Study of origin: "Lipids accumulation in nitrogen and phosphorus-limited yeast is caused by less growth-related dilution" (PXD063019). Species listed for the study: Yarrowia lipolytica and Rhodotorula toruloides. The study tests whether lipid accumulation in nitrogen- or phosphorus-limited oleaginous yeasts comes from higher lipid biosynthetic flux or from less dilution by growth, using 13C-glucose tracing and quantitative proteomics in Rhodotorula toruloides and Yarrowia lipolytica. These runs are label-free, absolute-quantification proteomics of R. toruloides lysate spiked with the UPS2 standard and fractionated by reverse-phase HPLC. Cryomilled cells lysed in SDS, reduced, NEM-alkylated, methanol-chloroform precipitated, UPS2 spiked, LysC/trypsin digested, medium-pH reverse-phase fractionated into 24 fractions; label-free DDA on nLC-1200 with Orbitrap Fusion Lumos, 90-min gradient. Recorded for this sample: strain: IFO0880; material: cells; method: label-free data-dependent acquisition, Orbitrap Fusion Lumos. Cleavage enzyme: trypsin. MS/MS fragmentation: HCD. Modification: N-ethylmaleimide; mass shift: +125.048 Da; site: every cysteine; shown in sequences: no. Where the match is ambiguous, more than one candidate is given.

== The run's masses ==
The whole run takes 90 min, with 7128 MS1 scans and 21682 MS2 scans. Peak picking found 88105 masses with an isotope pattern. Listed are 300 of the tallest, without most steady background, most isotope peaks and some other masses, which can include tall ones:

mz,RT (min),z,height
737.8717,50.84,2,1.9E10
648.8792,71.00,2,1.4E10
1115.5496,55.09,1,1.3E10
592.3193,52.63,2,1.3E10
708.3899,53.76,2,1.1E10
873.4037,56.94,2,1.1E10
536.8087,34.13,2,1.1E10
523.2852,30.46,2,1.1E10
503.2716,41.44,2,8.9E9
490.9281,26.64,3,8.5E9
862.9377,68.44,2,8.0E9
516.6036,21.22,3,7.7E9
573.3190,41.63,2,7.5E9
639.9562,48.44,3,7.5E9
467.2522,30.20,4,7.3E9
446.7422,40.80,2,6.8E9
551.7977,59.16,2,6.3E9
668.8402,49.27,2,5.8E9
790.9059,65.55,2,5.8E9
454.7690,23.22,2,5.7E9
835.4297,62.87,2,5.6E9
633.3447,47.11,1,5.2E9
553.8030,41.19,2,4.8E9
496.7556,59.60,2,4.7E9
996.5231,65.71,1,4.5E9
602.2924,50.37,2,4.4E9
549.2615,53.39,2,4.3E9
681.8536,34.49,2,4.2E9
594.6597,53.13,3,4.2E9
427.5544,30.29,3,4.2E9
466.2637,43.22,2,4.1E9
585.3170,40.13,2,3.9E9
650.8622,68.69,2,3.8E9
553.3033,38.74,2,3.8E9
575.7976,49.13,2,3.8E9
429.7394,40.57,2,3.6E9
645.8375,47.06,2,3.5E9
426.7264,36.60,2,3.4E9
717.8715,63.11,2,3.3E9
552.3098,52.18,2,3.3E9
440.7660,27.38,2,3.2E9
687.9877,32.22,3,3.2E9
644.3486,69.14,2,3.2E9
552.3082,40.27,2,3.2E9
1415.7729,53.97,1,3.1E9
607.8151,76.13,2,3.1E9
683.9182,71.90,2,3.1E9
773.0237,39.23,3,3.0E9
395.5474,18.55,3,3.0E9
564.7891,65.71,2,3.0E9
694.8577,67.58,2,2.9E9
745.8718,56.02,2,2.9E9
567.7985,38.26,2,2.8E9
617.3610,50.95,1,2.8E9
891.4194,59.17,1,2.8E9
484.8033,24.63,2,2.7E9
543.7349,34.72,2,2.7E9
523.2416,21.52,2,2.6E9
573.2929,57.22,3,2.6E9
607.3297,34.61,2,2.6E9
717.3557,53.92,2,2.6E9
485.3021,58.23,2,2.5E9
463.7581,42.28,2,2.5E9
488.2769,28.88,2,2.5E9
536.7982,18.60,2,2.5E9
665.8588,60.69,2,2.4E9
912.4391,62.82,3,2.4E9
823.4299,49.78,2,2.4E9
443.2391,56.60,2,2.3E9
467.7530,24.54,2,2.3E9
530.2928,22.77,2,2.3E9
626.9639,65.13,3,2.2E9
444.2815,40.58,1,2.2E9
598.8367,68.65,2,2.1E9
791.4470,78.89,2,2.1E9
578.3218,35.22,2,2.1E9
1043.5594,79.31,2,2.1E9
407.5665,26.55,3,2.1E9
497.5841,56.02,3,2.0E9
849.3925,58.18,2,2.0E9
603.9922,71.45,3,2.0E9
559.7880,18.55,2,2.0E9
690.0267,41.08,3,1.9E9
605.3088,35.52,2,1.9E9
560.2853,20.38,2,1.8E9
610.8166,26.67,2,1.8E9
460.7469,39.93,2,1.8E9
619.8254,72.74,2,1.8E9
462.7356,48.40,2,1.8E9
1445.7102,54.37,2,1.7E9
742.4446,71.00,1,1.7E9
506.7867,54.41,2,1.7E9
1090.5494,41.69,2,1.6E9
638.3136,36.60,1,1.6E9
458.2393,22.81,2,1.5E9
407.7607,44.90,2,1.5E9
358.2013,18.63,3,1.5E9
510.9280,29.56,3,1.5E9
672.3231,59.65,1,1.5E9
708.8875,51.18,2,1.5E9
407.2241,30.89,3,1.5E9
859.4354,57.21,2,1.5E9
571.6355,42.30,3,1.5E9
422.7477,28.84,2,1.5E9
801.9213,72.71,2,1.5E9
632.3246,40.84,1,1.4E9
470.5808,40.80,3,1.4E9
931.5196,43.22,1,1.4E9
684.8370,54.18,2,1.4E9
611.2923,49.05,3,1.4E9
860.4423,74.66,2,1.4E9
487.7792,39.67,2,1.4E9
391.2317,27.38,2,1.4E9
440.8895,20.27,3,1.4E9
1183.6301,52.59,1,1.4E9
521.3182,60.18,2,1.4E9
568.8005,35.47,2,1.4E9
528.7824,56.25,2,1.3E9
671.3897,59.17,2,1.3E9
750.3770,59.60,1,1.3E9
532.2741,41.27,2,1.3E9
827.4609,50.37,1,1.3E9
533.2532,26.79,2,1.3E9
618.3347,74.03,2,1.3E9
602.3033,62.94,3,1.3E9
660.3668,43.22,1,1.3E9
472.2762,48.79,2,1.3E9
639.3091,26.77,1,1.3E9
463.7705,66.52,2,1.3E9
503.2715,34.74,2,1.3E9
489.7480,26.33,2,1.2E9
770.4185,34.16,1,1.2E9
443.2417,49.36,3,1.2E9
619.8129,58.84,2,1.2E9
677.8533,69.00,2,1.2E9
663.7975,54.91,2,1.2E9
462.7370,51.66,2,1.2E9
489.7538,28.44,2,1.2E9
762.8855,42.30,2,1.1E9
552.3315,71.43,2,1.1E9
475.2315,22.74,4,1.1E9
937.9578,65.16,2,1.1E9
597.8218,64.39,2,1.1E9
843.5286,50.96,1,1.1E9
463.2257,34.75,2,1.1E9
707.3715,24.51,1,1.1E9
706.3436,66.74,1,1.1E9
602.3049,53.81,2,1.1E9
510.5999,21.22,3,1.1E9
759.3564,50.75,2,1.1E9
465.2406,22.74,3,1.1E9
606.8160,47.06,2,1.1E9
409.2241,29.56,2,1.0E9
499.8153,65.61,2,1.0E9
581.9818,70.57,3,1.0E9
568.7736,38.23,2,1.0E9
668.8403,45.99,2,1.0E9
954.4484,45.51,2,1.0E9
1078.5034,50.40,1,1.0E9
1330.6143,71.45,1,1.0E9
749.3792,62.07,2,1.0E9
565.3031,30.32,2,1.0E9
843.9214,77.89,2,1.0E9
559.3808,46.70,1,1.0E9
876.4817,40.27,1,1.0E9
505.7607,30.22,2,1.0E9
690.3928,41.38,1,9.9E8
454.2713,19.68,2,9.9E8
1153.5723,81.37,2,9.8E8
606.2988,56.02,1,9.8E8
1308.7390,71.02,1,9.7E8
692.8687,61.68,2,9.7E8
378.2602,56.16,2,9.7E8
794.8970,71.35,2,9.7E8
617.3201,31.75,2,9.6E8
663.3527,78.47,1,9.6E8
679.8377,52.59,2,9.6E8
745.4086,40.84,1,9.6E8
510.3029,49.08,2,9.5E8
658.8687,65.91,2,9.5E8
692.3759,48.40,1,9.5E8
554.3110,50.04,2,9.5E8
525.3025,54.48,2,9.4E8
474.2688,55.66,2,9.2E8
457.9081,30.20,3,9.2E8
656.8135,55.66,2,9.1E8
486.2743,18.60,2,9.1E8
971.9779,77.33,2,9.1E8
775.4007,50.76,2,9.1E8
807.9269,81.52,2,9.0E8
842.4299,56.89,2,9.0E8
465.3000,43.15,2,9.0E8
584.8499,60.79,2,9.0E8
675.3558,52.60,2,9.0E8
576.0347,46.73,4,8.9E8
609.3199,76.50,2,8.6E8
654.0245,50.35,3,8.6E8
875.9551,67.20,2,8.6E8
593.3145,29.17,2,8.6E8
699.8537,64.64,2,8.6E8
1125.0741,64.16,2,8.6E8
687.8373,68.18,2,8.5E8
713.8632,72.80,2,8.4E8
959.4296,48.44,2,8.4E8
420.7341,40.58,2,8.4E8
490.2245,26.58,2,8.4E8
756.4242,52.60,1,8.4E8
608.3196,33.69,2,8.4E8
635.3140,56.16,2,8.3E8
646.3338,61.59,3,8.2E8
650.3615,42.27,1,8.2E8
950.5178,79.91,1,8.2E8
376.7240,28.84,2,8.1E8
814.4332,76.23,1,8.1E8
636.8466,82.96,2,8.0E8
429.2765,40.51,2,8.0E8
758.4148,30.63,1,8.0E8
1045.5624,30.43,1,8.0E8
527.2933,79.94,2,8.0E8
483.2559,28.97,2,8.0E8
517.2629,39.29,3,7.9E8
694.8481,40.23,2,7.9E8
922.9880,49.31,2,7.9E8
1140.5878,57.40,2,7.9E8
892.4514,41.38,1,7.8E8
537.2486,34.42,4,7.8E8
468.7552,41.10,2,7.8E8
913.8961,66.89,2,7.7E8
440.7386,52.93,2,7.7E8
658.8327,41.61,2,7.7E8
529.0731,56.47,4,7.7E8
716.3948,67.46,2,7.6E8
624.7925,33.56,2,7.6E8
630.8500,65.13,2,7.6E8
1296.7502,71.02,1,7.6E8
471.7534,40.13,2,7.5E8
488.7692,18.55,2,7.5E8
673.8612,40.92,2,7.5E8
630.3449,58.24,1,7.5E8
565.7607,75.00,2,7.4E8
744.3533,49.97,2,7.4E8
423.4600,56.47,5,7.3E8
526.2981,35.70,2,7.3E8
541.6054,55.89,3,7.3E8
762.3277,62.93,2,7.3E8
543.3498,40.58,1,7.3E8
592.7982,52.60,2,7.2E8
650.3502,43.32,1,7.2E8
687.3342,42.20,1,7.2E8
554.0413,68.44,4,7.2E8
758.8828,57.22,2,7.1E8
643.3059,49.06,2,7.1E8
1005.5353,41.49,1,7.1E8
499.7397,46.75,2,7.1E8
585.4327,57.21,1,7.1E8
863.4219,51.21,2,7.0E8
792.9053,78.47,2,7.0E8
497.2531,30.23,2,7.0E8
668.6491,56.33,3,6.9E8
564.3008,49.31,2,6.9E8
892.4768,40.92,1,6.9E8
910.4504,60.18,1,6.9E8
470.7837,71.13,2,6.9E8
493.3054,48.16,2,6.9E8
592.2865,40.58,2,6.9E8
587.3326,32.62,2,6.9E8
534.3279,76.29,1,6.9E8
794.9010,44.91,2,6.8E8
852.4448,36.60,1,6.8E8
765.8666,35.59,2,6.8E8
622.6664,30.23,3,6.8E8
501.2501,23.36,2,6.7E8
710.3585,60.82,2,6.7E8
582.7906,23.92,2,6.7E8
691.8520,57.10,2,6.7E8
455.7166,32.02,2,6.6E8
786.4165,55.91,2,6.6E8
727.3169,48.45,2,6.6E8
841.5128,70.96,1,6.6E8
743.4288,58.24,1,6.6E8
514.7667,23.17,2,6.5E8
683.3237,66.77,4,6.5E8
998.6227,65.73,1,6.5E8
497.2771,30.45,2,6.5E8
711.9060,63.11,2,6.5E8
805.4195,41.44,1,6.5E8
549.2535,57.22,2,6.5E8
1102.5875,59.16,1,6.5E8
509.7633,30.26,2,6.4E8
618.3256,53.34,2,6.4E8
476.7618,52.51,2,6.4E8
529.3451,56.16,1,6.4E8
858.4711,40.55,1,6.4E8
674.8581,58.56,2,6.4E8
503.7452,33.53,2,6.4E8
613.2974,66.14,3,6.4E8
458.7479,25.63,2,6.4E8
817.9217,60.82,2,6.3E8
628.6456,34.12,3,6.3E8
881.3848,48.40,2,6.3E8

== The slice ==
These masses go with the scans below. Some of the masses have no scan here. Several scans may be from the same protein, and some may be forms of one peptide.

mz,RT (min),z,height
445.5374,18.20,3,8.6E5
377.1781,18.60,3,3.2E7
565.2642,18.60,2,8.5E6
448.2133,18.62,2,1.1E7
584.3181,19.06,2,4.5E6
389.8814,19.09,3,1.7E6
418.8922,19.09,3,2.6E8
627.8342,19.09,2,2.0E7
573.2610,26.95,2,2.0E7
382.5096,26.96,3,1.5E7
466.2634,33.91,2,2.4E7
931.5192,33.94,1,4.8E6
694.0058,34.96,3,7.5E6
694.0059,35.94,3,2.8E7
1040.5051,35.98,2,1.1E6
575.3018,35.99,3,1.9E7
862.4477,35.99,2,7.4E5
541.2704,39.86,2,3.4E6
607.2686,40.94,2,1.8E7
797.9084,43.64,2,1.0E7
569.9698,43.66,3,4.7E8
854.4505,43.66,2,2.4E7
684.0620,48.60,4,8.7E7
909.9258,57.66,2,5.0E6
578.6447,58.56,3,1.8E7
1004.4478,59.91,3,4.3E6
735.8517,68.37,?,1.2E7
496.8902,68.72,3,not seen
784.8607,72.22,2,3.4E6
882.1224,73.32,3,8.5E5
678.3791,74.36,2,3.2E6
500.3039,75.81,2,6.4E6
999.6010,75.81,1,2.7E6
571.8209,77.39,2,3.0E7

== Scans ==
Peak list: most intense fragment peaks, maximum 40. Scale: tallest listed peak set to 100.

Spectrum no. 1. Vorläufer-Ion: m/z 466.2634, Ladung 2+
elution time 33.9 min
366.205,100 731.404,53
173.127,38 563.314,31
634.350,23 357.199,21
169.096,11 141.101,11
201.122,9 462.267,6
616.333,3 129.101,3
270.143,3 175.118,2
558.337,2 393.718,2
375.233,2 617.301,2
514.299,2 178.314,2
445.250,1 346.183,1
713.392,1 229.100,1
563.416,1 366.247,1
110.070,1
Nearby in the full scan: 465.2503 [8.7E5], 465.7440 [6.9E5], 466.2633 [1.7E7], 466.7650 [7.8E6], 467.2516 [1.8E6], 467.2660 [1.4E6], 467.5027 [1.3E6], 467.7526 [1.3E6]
Fragment annotation:
y1 175.118
y3 375.233
y4 462.267
y5 563.314
y6 634.350
y7 731.404
y7 2+ 366.205
b2 201.122
y6-H2O 616.333
y7-H2O 713.392
y7-H2O 2+ 357.199
a2 173.127
int PA-CO 141.101
int PA 169.096
int PAT 270.143
Peptide matches:
1. SLPATSSLR (high, 99%)

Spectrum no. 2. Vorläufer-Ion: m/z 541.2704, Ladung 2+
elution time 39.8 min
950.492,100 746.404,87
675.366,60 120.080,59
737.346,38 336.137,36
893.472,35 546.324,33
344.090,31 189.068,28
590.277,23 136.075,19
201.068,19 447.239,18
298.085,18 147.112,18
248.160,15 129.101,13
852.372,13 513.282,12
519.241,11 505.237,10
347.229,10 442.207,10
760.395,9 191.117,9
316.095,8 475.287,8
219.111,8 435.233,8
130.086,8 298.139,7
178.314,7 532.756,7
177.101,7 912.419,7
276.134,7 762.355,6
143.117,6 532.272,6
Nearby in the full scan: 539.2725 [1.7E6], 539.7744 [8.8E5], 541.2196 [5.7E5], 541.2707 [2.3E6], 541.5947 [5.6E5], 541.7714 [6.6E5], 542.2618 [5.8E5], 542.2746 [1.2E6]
Fragment annotation:
y1 147.112
y2 248.160
y3 347.229
y4 475.287
y5 546.324
y6 675.366
y7 746.404
y8 893.472
y8 2+ 447.239
y9 950.492
b2 189.068
b3 336.137
y1-H2O 129.101
y1-NH3 130.086
prec-NH3 2+ 532.756
int FA-CO 191.117
int FA 219.111
int GFA 276.134
immonium F 120.080
Peptide matches:
1. MGFAEAQVTK (high, 99%)

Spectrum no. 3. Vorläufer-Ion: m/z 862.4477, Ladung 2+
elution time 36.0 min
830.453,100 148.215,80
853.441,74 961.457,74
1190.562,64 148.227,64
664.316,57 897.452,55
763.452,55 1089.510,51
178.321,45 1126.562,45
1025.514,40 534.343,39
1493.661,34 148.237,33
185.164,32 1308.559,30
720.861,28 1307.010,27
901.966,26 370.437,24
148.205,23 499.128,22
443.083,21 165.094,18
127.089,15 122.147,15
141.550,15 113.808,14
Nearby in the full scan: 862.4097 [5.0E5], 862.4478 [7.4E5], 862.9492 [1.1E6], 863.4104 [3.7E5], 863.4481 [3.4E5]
Fragment annotation:
y10 961.457
y12 1089.510
y13 1190.562
y14 2+ 664.316
y15 2+ 720.861
b5 534.343
b8 763.452
y10-CH4SO 897.452
y12-CH4SO 1025.514
y13-CH4SO 1126.562
prec-CH4SO 2+ 830.453
prec-H2O 2+ 853.441
Peptide matches:
1. IGIIHTGAPAGGM(+15.99)NAATR (fairly high, 90%)

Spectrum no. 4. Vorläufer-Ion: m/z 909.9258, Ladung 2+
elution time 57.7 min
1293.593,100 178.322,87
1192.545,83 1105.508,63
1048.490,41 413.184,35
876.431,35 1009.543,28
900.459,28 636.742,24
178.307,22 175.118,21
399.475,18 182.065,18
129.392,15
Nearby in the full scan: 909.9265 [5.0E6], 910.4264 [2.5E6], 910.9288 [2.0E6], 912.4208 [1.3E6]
Fragment annotation:
y1 175.118
y9 876.431
y11 1048.490
y12 1105.508
y13 1192.545
y14 1293.593
b3 413.184
Peptide matches:
1. LACLTSGGDSAGMNAAVR (fairly high, 90%)

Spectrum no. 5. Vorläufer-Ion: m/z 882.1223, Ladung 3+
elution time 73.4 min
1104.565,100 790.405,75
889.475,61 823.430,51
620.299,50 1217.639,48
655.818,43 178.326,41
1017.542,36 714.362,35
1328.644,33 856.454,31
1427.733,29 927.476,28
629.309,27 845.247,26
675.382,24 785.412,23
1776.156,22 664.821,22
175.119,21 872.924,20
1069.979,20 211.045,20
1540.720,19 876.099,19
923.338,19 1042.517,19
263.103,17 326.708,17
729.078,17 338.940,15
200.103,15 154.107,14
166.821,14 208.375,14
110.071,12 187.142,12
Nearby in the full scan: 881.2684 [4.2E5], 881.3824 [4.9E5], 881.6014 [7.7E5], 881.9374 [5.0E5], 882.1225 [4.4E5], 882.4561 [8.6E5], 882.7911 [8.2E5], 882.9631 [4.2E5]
Fragment annotation:
y1 175.119
y6 675.382
y7 790.405
y8 889.475
y9 1017.542
y10 1104.565
y11 1217.639
b7 785.412
b8 856.454
b9 927.476
b10 1042.517
b12 2+ 629.309
b13 1328.644
b13 2+ 664.821
b14 1427.733
b14 2+ 714.362
b12-H2O 2+ 620.299
b13-H2O 2+ 655.818
Peptide matches:
1. RSELDLAAADQSAVLSQVDSATLQR (high, 99%)

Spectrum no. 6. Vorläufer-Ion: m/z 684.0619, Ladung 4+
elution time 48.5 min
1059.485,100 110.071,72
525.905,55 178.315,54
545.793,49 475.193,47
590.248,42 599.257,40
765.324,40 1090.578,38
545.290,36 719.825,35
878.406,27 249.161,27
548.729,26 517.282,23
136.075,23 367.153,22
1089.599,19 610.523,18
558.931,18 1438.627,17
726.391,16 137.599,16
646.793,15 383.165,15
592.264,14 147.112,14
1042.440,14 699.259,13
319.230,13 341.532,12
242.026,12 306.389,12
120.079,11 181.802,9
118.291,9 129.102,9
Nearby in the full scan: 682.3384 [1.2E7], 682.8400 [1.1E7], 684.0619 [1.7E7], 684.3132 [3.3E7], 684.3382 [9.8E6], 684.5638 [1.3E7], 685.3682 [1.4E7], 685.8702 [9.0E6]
Fragment annotation:
y9 1059.485
b7 2+ 367.153
b9 2+ 475.193
b10 2+ 548.729
b11 2+ 599.257
b13 1438.627
b13 2+ 719.825
b14 3+ 525.905
b15 3+ 558.931
y9-NH3 1042.440
b11-H2O 2+ 590.248
b12-H2O 2+ 646.793
immonium H 110.071
immonium F 120.079
immonium Y 136.075
Peptide matches:
1. SGQHHADTDFTIQHVPSADEHQLY (fairly high, 90%)

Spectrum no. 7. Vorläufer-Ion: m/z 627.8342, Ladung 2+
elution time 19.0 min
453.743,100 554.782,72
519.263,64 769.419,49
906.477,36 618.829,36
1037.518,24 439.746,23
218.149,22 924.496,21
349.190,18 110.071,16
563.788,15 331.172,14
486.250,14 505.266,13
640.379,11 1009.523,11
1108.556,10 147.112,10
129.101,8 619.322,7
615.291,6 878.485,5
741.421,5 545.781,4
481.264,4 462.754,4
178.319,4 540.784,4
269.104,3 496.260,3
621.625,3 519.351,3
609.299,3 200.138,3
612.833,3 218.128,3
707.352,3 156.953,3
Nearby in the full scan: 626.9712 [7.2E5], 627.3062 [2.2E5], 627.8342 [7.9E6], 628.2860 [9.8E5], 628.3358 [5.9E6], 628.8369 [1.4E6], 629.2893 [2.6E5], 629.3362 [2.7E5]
Fragment annotation:
y1 147.112
y2 218.149
y3 349.190
y4 486.250
y5 615.291
y8 924.496
y8 2+ 462.754
b3 331.172
b6 640.379
b7 769.419
b8 906.477
b8 2+ 453.743
b9 1037.518
b9 2+ 519.263
b10 1108.556
b10 2+ 554.782
y1-H2O 129.101
y2-H2O 200.138
b10-H2O 2+ 545.781
a7 741.421
a8 878.485
a9 1009.523
prec-H2O 2+ 618.829
prec-NH3 2+ 619.322
int HM 269.104
int PLVEHM 707.352
immonium H 110.071
Peptide matches:
1. SSRPLVEHMAK (high, 99%)

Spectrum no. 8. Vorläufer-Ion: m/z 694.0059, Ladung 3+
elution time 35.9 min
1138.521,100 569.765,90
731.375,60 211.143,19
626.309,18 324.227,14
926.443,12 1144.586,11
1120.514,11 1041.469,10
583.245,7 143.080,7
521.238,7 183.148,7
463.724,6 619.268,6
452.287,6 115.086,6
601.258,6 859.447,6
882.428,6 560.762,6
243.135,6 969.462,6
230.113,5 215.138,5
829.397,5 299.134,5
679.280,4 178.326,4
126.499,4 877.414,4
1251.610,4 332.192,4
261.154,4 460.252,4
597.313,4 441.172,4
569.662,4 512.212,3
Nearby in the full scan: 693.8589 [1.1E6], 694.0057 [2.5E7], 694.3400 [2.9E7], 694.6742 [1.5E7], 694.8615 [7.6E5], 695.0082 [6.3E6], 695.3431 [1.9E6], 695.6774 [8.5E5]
Fragment annotation:
y3 261.154
y4 332.192
y6 460.252
y7 597.313
y11 926.443
y11 2+ 463.724
y12 1041.469
y12 2+ 521.238
y13 1138.521
y13 2+ 569.765
y14 1251.610
y14 2+ 626.309
y16 2+ 731.375
y20 2+ 882.428
y22 2+ 969.462
b2 143.080
b3 230.113
b8 619.268
b10 829.397
y13-H2O 1120.514
y13-H2O 2+ 560.762
b4-H2O 299.134
b8-H2O 601.258
a2 115.086
int PL-CO 183.148
int PL 211.143
int PLL 324.227
Peptide matches:
1. AASSSSGAPLLPN(+0.98)GSNAHGAAGGK (high, 99%)

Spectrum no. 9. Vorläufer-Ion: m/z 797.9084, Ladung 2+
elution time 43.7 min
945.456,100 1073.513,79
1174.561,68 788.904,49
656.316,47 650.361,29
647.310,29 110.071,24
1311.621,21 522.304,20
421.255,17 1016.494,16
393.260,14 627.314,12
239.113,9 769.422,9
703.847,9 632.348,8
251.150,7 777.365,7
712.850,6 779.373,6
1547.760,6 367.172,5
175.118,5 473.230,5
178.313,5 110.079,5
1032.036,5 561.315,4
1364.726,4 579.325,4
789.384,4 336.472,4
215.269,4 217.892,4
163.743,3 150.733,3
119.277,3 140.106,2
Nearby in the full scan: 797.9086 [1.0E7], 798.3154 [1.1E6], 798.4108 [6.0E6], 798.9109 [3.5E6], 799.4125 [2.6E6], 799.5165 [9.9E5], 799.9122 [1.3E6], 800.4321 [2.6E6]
Fragment annotation:
y1 175.118
y8 777.365
y10 945.456
y10 2+ 473.230
y11 1016.494
y12 1073.513
y13 1174.561
y14 1311.621
y14 2+ 656.316
y15 2+ 712.850
b4 421.255
b5 522.304
b6 579.325
b7 650.361
y14-H2O 2+ 647.310
y15-H2O 2+ 703.847
b6-H2O 561.315
b7-H2O 632.348
a4 393.260
prec-H2O 2+ 788.904
int HT 239.113
int IH 251.150
int HTGA 367.172
immonium H 110.071
Peptide matches:
1. GIIHTGAPAGGMNAATR (high, 99%)

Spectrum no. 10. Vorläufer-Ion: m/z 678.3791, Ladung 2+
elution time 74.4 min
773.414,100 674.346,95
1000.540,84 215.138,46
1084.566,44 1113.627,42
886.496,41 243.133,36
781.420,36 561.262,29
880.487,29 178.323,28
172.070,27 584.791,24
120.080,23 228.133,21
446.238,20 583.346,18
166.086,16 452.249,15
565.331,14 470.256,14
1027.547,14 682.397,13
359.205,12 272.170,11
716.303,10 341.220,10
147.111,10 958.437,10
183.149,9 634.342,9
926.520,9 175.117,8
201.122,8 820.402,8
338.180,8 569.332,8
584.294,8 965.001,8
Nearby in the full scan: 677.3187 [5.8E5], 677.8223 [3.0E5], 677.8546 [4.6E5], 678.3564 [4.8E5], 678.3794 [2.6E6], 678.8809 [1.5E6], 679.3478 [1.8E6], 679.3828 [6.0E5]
Fragment annotation:
y1 175.117
y2 272.170
y3 359.205
y4 446.238
y5 561.262
y6 674.346
y7 773.414
y8 886.496
y9 1000.540
y10 1113.627
b2 243.133
b4 470.256
b5 583.346
b4-H2O 452.249
b5-H2O 565.331
a2 215.138
int IN 228.133
int IIN 341.220
Peptide matches:
1. EIINLVLDSSPR (high, 99%)

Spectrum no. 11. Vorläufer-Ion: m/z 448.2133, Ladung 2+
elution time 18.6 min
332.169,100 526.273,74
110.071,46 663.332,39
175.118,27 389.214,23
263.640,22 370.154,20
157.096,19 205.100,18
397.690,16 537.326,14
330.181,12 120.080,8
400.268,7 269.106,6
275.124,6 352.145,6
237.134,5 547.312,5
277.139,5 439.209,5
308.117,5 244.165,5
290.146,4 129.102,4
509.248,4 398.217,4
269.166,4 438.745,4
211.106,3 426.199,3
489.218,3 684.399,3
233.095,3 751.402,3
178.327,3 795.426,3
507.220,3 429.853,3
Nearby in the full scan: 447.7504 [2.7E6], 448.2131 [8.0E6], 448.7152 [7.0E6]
Fragment annotation:
y1 175.118
y2 290.146
y3 389.214
y4 526.273
y4 2+ 263.640
y5 663.332
y5 2+ 332.169
y6 2+ 397.690
b2 233.095
b3 370.154
y4-NH3 509.248
b3-H2O 352.145
a2 205.100
prec-H2O 2+ 439.209
int HV 237.134
int MH 269.106
int HH 275.124
int HHVD 489.218
immonium H 110.071
Peptide matches:
1. TMHHVDR (high, 99%)

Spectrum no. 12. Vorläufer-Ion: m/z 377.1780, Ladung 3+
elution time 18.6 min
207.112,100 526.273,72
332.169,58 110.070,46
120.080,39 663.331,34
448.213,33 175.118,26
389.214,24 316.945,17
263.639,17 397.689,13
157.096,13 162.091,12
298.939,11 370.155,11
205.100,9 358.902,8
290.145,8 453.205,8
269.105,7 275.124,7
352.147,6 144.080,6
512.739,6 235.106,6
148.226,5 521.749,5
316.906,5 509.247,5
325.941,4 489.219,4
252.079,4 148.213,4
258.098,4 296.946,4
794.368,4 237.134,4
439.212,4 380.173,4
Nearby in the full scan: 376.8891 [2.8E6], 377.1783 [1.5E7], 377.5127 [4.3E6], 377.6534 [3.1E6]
Compared with scan 11, this peptide measures about 234.10 Da heavier. The two peak together, so the shorter may have broken off the longer in the ion source. Shared peaks include scan 11's y1, y2, y3, y4, y4 2+, y5, y5 2+ and y6 2+.
Fragment annotation:
y1 175.118
y2 290.145
y3 389.214
y4 526.273
y4 2+ 263.639
y5 663.331
y5 2+ 332.169
y6 794.368
y6 2+ 397.689
y7 2+ 448.213
y8 2+ 521.749
b2 235.106
y4-NH3 509.247
y7-H2O 2+ 439.212
y8-H2O 2+ 512.739
a2 207.112
int HV 237.134
int MH 269.105
int HH 275.124
int TMH 370.155
int HHVD 489.219
immonium H 110.070
immonium F 120.080
Peptide matches:
1. SFTMHHVDR (high, 99%)

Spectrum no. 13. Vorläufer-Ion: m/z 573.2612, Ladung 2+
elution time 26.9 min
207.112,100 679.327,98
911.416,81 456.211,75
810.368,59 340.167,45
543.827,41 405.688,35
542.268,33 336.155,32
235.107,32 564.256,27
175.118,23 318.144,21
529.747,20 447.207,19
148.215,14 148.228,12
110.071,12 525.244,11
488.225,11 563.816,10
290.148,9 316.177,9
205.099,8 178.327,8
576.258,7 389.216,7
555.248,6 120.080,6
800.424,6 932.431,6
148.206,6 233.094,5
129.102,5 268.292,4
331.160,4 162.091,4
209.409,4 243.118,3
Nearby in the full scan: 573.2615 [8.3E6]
Compared with scan 12, this peptide measures about 16.00 Da heavier. Recurring here: scan 12's b2, y1, y2 and y3. Moved by the same mass, divided by the ion's charge: that scan's y4 to 542.268, y5 to 679.327, y5 2+ to 340.167, y6 to 810.368, y6 2+ to 405.688.
Fragment annotation:
y1 175.118
y2 290.148
y3 389.216
y4 542.268
y5 679.327
y5 2+ 340.167
y6 810.368
y6 2+ 405.688
y7 911.416
y7 2+ 456.211
y8 2+ 529.747
b2 235.107
b3 336.155
y4-NH3 525.244
y5-H2O 2+ 331.160
y7-H2O 2+ 447.207
b3-H2O 318.144
a2 207.112
prec-H2O 2+ 564.256
int TM-CO 205.099
int TM 233.094
immonium H 110.071
immonium F 120.080
Peptide matches:
1. SFTMHH(+15.99)VDR (high, 98%)

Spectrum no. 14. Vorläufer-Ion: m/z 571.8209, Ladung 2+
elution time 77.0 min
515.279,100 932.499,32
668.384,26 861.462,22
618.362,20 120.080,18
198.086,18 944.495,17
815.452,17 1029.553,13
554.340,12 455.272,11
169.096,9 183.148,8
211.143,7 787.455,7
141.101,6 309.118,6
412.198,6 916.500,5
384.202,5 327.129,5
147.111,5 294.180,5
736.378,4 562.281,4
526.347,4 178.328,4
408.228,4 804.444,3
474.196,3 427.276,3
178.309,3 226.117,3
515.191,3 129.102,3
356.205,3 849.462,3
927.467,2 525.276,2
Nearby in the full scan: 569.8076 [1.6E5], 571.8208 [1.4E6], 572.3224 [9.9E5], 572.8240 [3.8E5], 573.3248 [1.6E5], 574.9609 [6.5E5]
Fragment annotation:
y1 147.111
y2 294.180
y5 618.362
y6 804.444
y7 861.462
y8 932.499
y9 1029.553
y9 2+ 515.279
b2 211.143
b5 525.276
b7 736.378
b8 849.462
y1-H2O 129.102
a2 183.148
int PA-CO 141.101
int PA 169.096
int PAG 226.117
int PAGW 412.198
immonium F 120.080
Peptide matches:
1. IPAGWPNLFK (high, 99%)

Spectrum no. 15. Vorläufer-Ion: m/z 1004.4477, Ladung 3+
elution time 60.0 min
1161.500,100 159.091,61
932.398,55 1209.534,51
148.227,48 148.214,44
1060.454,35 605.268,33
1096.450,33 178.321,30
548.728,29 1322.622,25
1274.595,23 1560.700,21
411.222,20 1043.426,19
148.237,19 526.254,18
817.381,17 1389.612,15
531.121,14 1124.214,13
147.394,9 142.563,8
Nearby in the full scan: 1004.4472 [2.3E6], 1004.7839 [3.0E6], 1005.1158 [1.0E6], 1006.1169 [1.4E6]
Fragment annotation:
y3 411.222
y4 526.254
y6 817.381
y7 932.398
y8 1060.454
y9 1161.500
y10 1274.595
y11 1389.612
y13 1560.700
b9 1096.450
b9 2+ 548.728
b10 1209.534
b10 2+ 605.268
b11 1322.622
y8-NH3 1043.426
immonium W 159.091
Peptide matches:
1. AEWPEHM(+15.99)QALLENGDITQDQYDTYK (high, 99%)

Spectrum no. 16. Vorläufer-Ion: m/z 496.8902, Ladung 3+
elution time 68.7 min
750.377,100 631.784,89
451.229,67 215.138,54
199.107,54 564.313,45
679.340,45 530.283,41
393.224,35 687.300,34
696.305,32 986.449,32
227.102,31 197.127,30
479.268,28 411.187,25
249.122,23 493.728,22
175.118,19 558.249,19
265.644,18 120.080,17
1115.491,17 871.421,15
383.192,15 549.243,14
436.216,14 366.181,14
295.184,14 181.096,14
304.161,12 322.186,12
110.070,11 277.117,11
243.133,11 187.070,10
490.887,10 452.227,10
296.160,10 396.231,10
Fragment annotation:
y1 175.118
y2 322.186
y3 393.224
y4 530.283
y4 2+ 265.644
y6 871.421
y6 2+ 436.216
y7 986.449
y7 2+ 493.728
y8 1115.491
y8 2+ 558.249
y9 2+ 631.784
y10 2+ 696.305
b2 227.102
y8-H2O 2+ 549.243
y10-H2O 2+ 687.300
a2 199.107
prec-H2O 3+ 490.887
int EF-CO 249.122
int EF 277.117
immonium H 110.070
immonium F 120.080
Peptide matches:
1. PEFEDCLHAFR (high, 99%)

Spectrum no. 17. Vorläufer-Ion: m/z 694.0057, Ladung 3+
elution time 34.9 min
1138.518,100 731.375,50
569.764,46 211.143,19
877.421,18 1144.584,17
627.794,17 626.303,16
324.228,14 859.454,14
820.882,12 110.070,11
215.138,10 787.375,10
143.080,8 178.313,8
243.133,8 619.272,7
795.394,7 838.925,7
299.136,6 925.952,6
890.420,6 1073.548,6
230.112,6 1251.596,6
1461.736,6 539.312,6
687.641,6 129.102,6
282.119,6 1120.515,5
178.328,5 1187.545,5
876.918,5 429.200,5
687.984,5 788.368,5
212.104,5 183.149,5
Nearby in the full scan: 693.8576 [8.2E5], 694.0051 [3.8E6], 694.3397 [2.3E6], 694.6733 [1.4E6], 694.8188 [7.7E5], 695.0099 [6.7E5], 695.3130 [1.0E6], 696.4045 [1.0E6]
Same precursor as scan 8. Recurring here: scan 8's b2, b3, b8, y13, y13 2+, y14, y14 2+ and y16 2+.
Fragment annotation:
y13 1138.518
y13 2+ 569.764
y14 1251.596
y14 2+ 626.303
y16 1461.736
y16 2+ 731.375
y18 2+ 795.394
y19 2+ 838.925
y21 2+ 925.952
b2 143.080
b3 230.112
b8 619.272
y1-H2O 129.102
y13-H2O 1120.515
b3-H2O 212.104
b4-H2O 299.136
int PL-CO 183.149
int PL 211.143
int PLL 324.228
immonium H 110.070
Peptide matches:
1. AASSSSGAPLLPN(+0.98)GSNAHGAAGGK (medium, 65%)
2. AASSSSGAPLLPNGSN(+0.98)AHGAAGGK (very low, 10%)

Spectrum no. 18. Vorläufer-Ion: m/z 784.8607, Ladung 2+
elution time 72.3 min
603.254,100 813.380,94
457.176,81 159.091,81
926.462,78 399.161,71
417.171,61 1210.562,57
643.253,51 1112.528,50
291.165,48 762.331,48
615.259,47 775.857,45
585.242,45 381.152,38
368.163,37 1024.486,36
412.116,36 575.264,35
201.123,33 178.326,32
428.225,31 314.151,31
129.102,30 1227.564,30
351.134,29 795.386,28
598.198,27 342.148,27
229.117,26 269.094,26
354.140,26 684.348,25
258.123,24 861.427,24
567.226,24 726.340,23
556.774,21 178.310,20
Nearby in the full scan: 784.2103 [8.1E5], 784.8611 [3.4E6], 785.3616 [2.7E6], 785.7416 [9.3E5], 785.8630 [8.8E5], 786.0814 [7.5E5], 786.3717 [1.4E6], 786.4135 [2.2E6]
Fragment annotation:
y3 291.165
y4 428.225
y6 684.348
y7 813.380
y8 926.462
y9 1112.528
y9 2+ 556.774
y10 1227.564
b2 342.148
b3 457.176
b4 643.253
y1-H2O 129.102
y7-H2O 795.386
y10-NH3 1210.562
a2 314.151
a4 615.259
prec-H2O 2+ 775.857
int ID-CO 201.123
int ID 229.117
immonium W 159.091
Peptide matches:
1. CIDWLEQQHGSK (high, 99%)

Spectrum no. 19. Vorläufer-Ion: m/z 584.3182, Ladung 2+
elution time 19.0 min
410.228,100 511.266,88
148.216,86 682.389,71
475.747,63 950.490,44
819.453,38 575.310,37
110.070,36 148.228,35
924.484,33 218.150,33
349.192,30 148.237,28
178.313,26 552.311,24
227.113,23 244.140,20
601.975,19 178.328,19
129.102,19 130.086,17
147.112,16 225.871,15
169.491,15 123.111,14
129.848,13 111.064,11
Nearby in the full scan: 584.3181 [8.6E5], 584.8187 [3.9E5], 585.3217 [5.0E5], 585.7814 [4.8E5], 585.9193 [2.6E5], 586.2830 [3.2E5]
Against scan 7, the neutral mass is about 87.03 Da lighter. The two peak together, so the shorter may have broken off the longer in the ion source. Shared peaks include that scan's y1, y2 and y3. Moved by the same mass, divided by the ion's charge: that scan's b3 to 244.140 (b2 here), b7 to 682.389 (b6 here), b8 to 819.453 (b7 here), b8 2+ to 410.228 (b7 2+ here), b9 to 950.490 (b8 here).
Fragment annotation:
y1 147.112
y2 218.150
y3 349.192
b2 244.140
b6 682.389
b7 819.453
b7 2+ 410.228
b8 950.490
b8 2+ 475.747
b9 2+ 511.266
y1-H2O 129.102
y1-NH3 130.086
b2-NH3 227.113
prec-H2O 2+ 575.310
immonium H 110.070
Peptide matches:
1. SRPLVEHMAK (high, 99%)

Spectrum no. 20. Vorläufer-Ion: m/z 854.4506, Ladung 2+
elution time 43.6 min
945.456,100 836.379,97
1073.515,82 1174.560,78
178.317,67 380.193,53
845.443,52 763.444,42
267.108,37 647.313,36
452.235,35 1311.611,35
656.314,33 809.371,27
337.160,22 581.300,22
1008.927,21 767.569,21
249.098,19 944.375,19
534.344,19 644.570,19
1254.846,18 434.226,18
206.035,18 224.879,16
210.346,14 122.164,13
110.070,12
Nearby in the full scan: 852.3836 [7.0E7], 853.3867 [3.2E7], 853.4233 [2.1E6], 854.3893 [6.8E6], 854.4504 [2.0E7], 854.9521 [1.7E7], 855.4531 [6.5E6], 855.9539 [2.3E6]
Relative to scan 3, this peptide measures about 15.99 Da lighter. Recurring here: that scan's b5 and b8. Moved by the same mass, divided by the ion's charge: scan 3's y10 to 945.456, y12 to 1073.515, y13 to 1174.560, y14 2+ to 656.314.
Fragment annotation:
y10 945.456
y12 1073.515
y13 1174.560
y14 1311.611
y14 2+ 656.314
b5 534.344
b8 763.444
y14-H2O 2+ 647.313
prec-H2O 2+ 845.443
immonium H 110.070
Peptide matches:
1. IGIIHTGAPAGGMNAATR (low, 60%)

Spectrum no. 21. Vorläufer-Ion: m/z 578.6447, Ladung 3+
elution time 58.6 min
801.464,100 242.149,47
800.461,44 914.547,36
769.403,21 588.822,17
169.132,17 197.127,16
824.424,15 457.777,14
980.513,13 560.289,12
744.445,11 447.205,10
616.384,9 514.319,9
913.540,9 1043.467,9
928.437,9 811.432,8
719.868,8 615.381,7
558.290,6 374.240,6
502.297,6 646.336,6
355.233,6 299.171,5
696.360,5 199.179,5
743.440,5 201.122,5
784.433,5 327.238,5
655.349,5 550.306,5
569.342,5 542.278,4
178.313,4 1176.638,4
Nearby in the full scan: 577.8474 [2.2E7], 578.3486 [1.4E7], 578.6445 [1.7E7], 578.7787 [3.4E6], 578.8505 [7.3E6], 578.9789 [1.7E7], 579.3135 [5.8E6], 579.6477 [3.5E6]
Fragment annotation:
y5 696.360
y7 824.424
y9 980.513
y11 1176.638
y11 2+ 588.822
y12 2+ 646.336
y13 2+ 719.868
y14 2+ 769.403
b2 197.127
b5 558.290
b6 655.349
b8 811.432
a2 169.132
Peptide matches:
1. PVVFDPVGVGATEYRK (high, 99%)

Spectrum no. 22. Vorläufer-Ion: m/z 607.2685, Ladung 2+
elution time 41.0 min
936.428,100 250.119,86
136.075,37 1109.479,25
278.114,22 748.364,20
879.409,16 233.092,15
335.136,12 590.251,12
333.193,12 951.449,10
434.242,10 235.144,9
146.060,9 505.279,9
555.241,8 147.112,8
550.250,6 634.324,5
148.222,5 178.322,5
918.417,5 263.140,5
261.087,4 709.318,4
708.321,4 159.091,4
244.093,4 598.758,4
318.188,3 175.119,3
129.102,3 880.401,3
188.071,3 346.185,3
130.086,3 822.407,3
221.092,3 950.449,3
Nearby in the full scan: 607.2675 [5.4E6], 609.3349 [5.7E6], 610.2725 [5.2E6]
Fragment annotation:
y1 147.112
y2 333.193
y3 434.242
y4 505.279
y5 634.324
y6 748.364
y7 879.409
y8 936.428
y9 2+ 550.250
b2 278.114
b3 335.136
y1-H2O 129.102
y1-NH3 130.086
y8-H2O 918.417
b2-NH3 261.087
a2 250.119
prec-NH3 2+ 598.758
int YG 221.092
int NE 244.093
immonium Y 136.075
immonium W 159.091
Peptide matches:
1. NYGMNEATWK (high, 99%)

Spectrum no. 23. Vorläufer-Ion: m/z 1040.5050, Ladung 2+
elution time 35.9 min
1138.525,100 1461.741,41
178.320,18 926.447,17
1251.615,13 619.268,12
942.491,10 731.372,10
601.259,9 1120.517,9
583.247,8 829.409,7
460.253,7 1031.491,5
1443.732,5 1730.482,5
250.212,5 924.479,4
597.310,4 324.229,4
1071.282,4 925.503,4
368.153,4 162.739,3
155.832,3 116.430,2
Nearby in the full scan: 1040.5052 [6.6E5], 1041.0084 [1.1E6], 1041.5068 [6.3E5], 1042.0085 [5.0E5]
Same neutral mass as scan 8, in a different charge state and at about the same time. Shared peaks include scan 8's b8, b10, y6, y7, y11, y13, y14 and y16 2+.
Fragment annotation:
y6 460.253
y7 597.310
y11 926.447
y13 1138.525
y14 1251.615
y16 1461.741
y16 2+ 731.372
b8 619.268
b10 829.409
b11 942.491
y13-H2O 1120.517
y16-H2O 1443.732
b8-H2O 601.259
b11-H2O 924.479
prec-H2O 2+ 1031.491
int PLL 324.229
Peptide matches:
1. AASSSSGAPLLPN(+0.98)GSNAHGAAGGK (fairly high, 90%)

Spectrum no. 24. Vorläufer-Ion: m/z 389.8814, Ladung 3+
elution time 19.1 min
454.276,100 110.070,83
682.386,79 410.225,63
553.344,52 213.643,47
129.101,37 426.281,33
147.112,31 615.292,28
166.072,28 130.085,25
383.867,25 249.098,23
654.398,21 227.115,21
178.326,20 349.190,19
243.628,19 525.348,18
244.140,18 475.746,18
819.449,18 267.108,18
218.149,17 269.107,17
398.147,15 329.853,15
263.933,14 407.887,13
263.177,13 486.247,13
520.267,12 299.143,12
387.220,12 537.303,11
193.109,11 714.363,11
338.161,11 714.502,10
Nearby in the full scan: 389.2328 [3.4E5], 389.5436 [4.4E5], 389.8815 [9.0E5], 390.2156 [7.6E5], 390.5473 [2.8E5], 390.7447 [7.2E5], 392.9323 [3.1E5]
Same neutral mass as scan 19, at another charge and at about the same time. Shared peaks include that scan's b2, b6, b7, b7 2+, b8 2+, y1, y2 and y3.
Fragment annotation:
y1 147.112
y2 218.149
y3 349.190
y4 486.247
y4 2+ 243.628
y5 615.292
y6 714.363
b2 244.140
b4 454.276
b5 553.344
b6 682.386
b7 819.449
b7 2+ 410.225
b8 2+ 475.746
y1-H2O 129.101
y1-NH3 130.085
y5-H2O 2+ 299.143
b2-NH3 227.115
a4 426.281
a5 525.348
int EH-H2O 249.098
int EH 267.108
int HM 269.107
int EHM 398.147
immonium H 110.070
Peptide matches:
1. SRPLVEHMAK (high, 99%)

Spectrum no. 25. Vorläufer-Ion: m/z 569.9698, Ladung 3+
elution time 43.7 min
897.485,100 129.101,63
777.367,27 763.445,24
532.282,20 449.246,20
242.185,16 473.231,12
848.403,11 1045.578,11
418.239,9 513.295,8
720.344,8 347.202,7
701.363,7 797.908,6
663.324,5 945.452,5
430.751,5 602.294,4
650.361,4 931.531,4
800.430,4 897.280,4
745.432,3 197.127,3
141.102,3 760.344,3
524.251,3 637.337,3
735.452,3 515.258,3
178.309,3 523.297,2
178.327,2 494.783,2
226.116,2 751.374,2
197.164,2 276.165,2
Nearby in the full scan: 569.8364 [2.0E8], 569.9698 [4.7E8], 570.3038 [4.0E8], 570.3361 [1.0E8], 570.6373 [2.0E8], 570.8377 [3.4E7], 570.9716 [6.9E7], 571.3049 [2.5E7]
Against scan 9, this peptide measures about 113.09 Da heavier. The two peak together, so the shorter may have broken off the longer in the ion source. Shared peaks include scan 9's y8, y10 and y10 2+. Shifted by that mass: scan 9's b7 to 763.445 (b8 here).
Fragment annotation:
y2 276.165
y3 347.202
y4 418.239
y5 532.282
y6 663.324
y7 720.344
y8 777.367
y9 848.403
y10 945.452
y10 2+ 473.231
y17 2+ 797.908
b8 763.445
b9 2+ 430.751
b10 931.531
b11 2+ 494.783
b12 1045.578
b12 2+ 523.297
y5-NH3 515.258
y8-NH3 760.344
b8-H2O 745.432
a8 735.452
int GAP 226.116
Peptide matches:
1. IGIIHTGAPAGGMNAATR (high, 99%)

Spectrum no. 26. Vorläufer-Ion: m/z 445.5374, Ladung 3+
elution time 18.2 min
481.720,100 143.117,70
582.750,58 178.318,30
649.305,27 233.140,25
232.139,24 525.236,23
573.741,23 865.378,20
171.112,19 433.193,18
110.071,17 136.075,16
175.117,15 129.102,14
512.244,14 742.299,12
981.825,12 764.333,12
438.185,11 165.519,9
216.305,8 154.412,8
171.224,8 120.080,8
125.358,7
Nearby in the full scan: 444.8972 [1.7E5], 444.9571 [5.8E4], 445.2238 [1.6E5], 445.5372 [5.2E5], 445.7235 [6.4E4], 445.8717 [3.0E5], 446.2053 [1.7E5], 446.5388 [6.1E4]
Fragment annotation:
y1 175.117
y4 512.244
y5 649.305
y6 764.333
y7 865.378
y7 2+ 433.193
y8 2+ 481.720
y9 2+ 525.236
y10 2+ 582.750
b2 171.112
y10-H2O 2+ 573.741
a2 143.117
immonium H 110.071
immonium Y 136.075
Peptide matches:
1. AVDSPTDHSSYR (high, 99%)

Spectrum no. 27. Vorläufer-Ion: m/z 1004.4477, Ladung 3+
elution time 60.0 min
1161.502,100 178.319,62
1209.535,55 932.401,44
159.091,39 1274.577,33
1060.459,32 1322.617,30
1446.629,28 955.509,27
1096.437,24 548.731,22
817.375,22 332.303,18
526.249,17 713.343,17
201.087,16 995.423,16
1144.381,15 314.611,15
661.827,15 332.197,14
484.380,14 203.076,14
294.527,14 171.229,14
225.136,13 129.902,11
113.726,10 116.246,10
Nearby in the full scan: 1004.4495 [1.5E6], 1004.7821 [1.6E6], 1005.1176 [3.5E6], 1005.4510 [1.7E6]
The same precursor as scan 15 and at about the same time. Recurring here: scan 15's b10, b11, y4, y6, y7, y8, y9 and y10.
Fragment annotation:
y4 526.249
y6 817.375
y7 932.401
y8 1060.459
y9 1161.502
y10 1274.577
y12 1446.629
b2 201.087
b9 1096.437
b9 2+ 548.731
b10 1209.535
b11 1322.617
immonium W 159.091
Peptide matches:
1. AEWPEHM(+15.99)QALLENGDITQDQYDTYK (fairly high, 90%)

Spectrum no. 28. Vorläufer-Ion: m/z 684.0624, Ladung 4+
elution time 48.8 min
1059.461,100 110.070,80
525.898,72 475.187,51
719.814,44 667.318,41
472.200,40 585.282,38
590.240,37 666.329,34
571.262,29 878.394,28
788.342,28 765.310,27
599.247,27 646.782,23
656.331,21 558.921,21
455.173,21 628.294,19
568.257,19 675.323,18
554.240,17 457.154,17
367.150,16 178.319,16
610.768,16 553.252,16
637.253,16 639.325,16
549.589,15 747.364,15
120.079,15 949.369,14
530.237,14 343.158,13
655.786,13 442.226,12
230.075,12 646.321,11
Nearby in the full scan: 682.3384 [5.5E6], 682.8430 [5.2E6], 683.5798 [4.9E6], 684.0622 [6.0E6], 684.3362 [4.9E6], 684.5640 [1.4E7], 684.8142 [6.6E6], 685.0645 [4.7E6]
The same precursor as scan 6 and at about the same time. The peaks in common include that scan's b7 2+, b9 2+, b11 2+, b13 2+, b14 3+ and b15 3+.
Fragment annotation:
y9 1059.461
y9 2+ 530.237
b7 2+ 367.150
b9 949.369
b9 2+ 475.187
b11 2+ 599.247
b12 2+ 655.786
b13 2+ 719.814
b14 2+ 788.342
b14 3+ 525.898
b15 3+ 558.921
y10-NH3 2+ 571.262
b11-H2O 2+ 590.240
b12-H2O 2+ 646.782
int PSADEH 637.253
immonium H 110.070
immonium F 120.079
Peptide matches:
1. SGQHHADTDFTIQHVPSADEHQLY (fairly high, 90%)

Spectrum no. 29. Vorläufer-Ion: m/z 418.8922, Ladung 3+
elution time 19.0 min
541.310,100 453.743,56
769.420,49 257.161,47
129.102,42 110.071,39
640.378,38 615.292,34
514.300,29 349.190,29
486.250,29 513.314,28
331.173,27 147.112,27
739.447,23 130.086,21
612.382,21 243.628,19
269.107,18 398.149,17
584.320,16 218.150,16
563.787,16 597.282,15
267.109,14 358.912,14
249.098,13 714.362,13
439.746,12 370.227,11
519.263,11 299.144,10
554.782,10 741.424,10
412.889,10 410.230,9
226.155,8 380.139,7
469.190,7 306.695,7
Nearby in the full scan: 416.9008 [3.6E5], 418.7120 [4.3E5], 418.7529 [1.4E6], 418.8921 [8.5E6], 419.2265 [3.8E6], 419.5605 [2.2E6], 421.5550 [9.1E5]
Same neutral mass as scan 7, in a different charge state and at about the same time. Recurring here: scan 7's b8 2+, b9 2+, b10 2+, y1, y2, y3, y4 and y5.
Fragment annotation:
y1 147.112
y2 218.150
y3 349.190
y4 486.250
y4 2+ 243.628
y5 615.292
y6 714.362
y10 2+ 584.320
b3 331.173
b5 541.310
b6 640.378
b7 769.420
b8 2+ 453.743
b9 2+ 519.263
b10 2+ 554.782
y1-H2O 129.102
y1-NH3 130.086
y5-H2O 597.282
y5-H2O 2+ 299.144
a5 513.314
a6 612.382
a7 741.424
prec-H2O 3+ 412.889
int EH-H2O 249.098
int EH 267.109
int HM 269.107
int EHM-H2O 380.139
int EHM 398.149
int EHMA 469.190
immonium H 110.071
Peptide matches:
1. SSRPLVEHMAK (high, 99%)

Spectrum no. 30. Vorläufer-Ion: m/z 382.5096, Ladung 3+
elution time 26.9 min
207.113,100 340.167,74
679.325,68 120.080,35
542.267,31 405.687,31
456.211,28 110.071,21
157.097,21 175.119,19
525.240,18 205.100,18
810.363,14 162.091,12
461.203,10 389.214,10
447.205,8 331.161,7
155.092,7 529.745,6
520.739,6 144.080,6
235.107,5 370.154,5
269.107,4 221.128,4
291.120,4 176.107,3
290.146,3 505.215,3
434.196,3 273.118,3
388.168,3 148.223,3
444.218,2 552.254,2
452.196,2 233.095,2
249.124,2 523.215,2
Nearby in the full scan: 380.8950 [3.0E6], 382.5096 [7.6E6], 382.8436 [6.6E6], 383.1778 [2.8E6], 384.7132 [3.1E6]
Same neutral mass as scan 13, in a different charge state and at about the same time. The peaks in common include scan 13's y3, y4, y5, y5 2+, y6, y6 2+, y7 2+ and y8 2+.
Fragment annotation:
y1 175.119
y2 290.146
y3 389.214
y4 542.267
y5 679.325
y5 2+ 340.167
y6 810.363
y6 2+ 405.687
y7 2+ 456.211
y8 2+ 529.745
b2 235.107
y2-NH3 273.118
y4-NH3 525.240
y5-H2O 2+ 331.161
y7-H2O 2+ 447.205
y8-H2O 2+ 520.739
b6-H2O 2+ 370.154
a2 207.113
int TM-CO 205.100
int FT-CO 221.128
int TM 233.095
int FT 249.124
int MH 269.107
int HH(+15.99) 291.120
int HH(+15.99)VD 505.215
immonium H 110.071
immonium F 120.080
Peptide matches:
1. SFTMHH(+15.99)VDR (high, 98%)

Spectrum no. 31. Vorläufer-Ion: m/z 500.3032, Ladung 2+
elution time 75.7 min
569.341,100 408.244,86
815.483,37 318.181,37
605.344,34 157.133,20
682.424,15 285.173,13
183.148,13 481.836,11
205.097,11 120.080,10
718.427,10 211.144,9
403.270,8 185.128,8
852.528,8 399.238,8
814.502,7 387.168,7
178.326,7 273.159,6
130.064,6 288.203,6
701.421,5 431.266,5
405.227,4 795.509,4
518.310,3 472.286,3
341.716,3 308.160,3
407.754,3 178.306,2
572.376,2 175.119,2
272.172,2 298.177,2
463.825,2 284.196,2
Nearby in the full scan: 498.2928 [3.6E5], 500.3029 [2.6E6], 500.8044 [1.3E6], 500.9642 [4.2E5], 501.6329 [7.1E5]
Fragment annotation:
y1 175.119
y2 272.172
y4 472.286
y5 569.341
y5 2+ 285.173
y6 682.424
y6 2+ 341.716
y7 795.509
y8 852.528
b2 205.097
b3 318.181
b4 431.266
a4 403.270
int LP-CO 183.148
int LP 211.144
int GLL 284.196
int PLS 298.177
immonium F 120.080
Peptide matches:
1. FGLLPLSPR (high, 99%)

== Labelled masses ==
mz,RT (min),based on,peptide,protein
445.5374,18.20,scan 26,AVDSPTDHSSYR,Condensin complex subunit 1 (A0A0K3CST1)
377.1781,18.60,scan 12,SFTMHHVDR,Arginase (A0A511KEV7)
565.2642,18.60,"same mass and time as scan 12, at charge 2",SFTMHHVDR,Arginase (A0A511KEV7)
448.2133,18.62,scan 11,TMHHVDR,Arginase (A0A511KEV7)
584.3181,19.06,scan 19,SRPLVEHMAK,BY PROTMAP: gi|647401714|emb|CDR48069.1| RHTO0S16e00606g1_1 [Rhodosporidium toruloides] (A0A0K3CGU6)
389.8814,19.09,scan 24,SRPLVEHMAK,BY PROTMAP: gi|647401714|emb|CDR48069.1| RHTO0S16e00606g1_1 [Rhodosporidium toruloides] (A0A0K3CGU6)
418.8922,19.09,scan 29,SSRPLVEHMAK,BY PROTMAP: gi|647401714|emb|CDR48069.1| RHTO0S16e00606g1_1 [Rhodosporidium toruloides] (A0A0K3CGU6)
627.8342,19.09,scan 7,SSRPLVEHMAK,BY PROTMAP: gi|647401714|emb|CDR48069.1| RHTO0S16e00606g1_1 [Rhodosporidium toruloides] (A0A0K3CGU6)
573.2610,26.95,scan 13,SFTMHH(+15.99)VDR,Arginase (A0A511KEV7)
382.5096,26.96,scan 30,SFTMHH(+15.99)VDR,Arginase (A0A511KEV7)
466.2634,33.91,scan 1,SLPATSSLR,BY PROTMAP: gi|472582786|gb|EMS20457.1| DNA-binding protein [Rhodosporidium toruloides NP11] gi|647402043|emb|CDR48350.1| RHTO0S17e01750g1_1 [Rhodosporidium toruloides] (A0A0K3CN33)
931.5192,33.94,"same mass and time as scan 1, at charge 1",SLPATSSLR,BY PROTMAP: gi|472582786|gb|EMS20457.1| DNA-binding protein [Rhodosporidium toruloides NP11] gi|647402043|emb|CDR48350.1| RHTO0S17e01750g1_1 [Rhodosporidium toruloides] (A0A0K3CN33)
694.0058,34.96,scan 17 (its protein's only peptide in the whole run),AASSSSGAPLLPN(+0.98)GSNAHGAAGGK (uncertain),"BY PROTMAP: gi|647399930|emb|CDR44914.1| RHTO0S10e03114g2_1 [Rhodosporidium toruloides] (A0A0K3CCK3), if the peptide is right (rests on one peptide)"
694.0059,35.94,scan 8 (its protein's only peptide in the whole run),AASSSSGAPLLPN(+0.98)GSNAHGAAGGK,BY PROTMAP: gi|647399930|emb|CDR44914.1| RHTO0S10e03114g2_1 [Rhodosporidium toruloides] (A0A0K3CCK3) (rests on one peptide)
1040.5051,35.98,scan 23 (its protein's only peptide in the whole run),AASSSSGAPLLPN(+0.98)GSNAHGAAGGK,BY PROTMAP: gi|647399930|emb|CDR44914.1| RHTO0S10e03114g2_1 [Rhodosporidium toruloides] (A0A0K3CCK3) (rests on one peptide)
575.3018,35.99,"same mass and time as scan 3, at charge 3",IGIIHTGAPAGGM(+15.99)NAATR,ATP-dependent 6-phosphofructokinase (A0A061AT57)
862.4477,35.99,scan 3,IGIIHTGAPAGGM(+15.99)NAATR,ATP-dependent 6-phosphofructokinase (A0A061AT57)
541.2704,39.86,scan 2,MGFAEAQVTK,BY PROTMAP: gi|472582786|gb|EMS20457.1| DNA-binding protein [Rhodosporidium toruloides NP11] gi|647402043|emb|CDR48350.1| RHTO0S17e01750g1_1 [Rhodosporidium toruloides] (A0A0K3CN33)
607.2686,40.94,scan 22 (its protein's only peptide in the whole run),NYGMNEATWK,Pre-mRNA polyadenylation factor Fip1 domain-containing protein (A0A0K3CC11) (rests on one peptide)
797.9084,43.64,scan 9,GIIHTGAPAGGMNAATR,ATP-dependent 6-phosphofructokinase (A0A061AT57)
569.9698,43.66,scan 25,IGIIHTGAPAGGMNAATR,ATP-dependent 6-phosphofructokinase (A0A061AT57)
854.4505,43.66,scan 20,IGIIHTGAPAGGMNAATR (uncertain),"ATP-dependent 6-phosphofructokinase (A0A061AT57), if the peptide is right"
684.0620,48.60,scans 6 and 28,SGQHHADTDFTIQHVPSADEHQLY,BY PROTMAP: gi|472584504|gb|EMS22098.1| histone deacetylase complex subunit SAP18 [Rhodosporidium toruloides NP11] gi|647395155|emb|CDR36371.1| RHTO0S02e01222g1_1 [Rhodosporidium toruloides] (A0A0K3CQX6)
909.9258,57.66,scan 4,LACLTSGGDSAGMNAAVR,ATP-dependent 6-phosphofructokinase (A0A061AT57)
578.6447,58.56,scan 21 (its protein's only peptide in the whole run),PVVFDPVGVGATEYRK,Thiamine biosynthetic bifunctional enzyme Thi4 (A0A2T0A648) (rests on one peptide)
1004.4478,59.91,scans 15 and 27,AEWPEHM(+15.99)QALLENGDITQDQYDTYK,ATP-dependent 6-phosphofructokinase (A0A061AT57)
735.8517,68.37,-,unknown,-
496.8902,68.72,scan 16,PEFEDCLHAFR,ATP-dependent 6-phosphofructokinase (A0A061AT57)
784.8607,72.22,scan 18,CIDWLEQQHGSK,ATP-dependent 6-phosphofructokinase (A0A061AT57)
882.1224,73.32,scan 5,RSELDLAAADQSAVLSQVDSATLQR,Condensin complex subunit 1 (A0A0K3CST1)
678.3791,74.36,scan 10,EIINLVLDSSPR,BY PROTMAP: gi|472584504|gb|EMS22098.1| histone deacetylase complex subunit SAP18 [Rhodosporidium toruloides NP11] gi|647395155|emb|CDR36371.1| RHTO0S02e01222g1_1 [Rhodosporidium toruloides] (A0A0K3CQX6)
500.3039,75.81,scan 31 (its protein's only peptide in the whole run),FGLLPLSPR,Peroxisomal biogenesis factor 11 (A0A0K3CD66) (rests on one peptide)
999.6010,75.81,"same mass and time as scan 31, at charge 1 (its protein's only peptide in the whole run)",FGLLPLSPR,Peroxisomal biogenesis factor 11 (A0A0K3CD66) (rests on one peptide)
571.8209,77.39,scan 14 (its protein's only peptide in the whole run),IPAGWPNLFK,BY PROTMAP: gi|647402285|emb|CDR48567.1| RHTO0S18e02960g1_1 [Rhodosporidium toruloides] (A0A0K3CCW3) (rests on one peptide)

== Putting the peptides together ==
- Scans 1 and 2: 2 peptides of BY PROTMAP: gi|472582786|gb|EMS20457.1| DNA-binding protein [Rhodosporidium toruloides NP11] gi|647402043|emb|CDR48350.1| RHTO0S17e01750g1_1 [Rhodosporidium toruloides] (FGENESH: predicted gene_13.74, A0A0K3CN33). These scans cover residues 10-19 and 256-264 of its 313 residues.
- Scans 3, 4, 9, 15, 16, 18, 25 and 27: 6 peptides of ATP-dependent 6-phosphofructokinase (RHTO0S_03e10418g, A0A061AT57). These scans cover residues 56-73, 224-248, 471-481, 500-517 and 784-795 of its 871 residues. Scan 20 may belong here too.
- Scans 5 and 26: 2 peptides of Condensin complex subunit 1 (FGENESH: predicted gene_18.102, A0A0K3CST1). These scans cover residues 148-159 and 592-616 of its 1400 residues.
- Scans 6, 10 and 28: 2 peptides of BY PROTMAP: gi|472584504|gb|EMS22098.1| histone deacetylase complex subunit SAP18 [Rhodosporidium toruloides NP11] gi|647395155|emb|CDR36371.1| RHTO0S02e01222g1_1 [Rhodosporidium toruloides] (FGENESH: predicted gene_17.112, A0A0K3CQX6). These scans cover residues 31-54 and 63-74 of its 343 residues.
- Scans 7, 19, 24 and 29: 2 peptides of BY PROTMAP: gi|647401714|emb|CDR48069.1| RHTO0S16e00606g1_1 [Rhodosporidium toruloides] (FGENESH: predicted gene_9.131, A0A0K3CGU6). These scans cover residues 72-82 of its 422 residues.
- Scans 11, 12, 13 and 30: 2 peptides of Arginase (Rt10032_c06g2924, A0A511KEV7). These scans cover residues 211-219 of its 321 residues.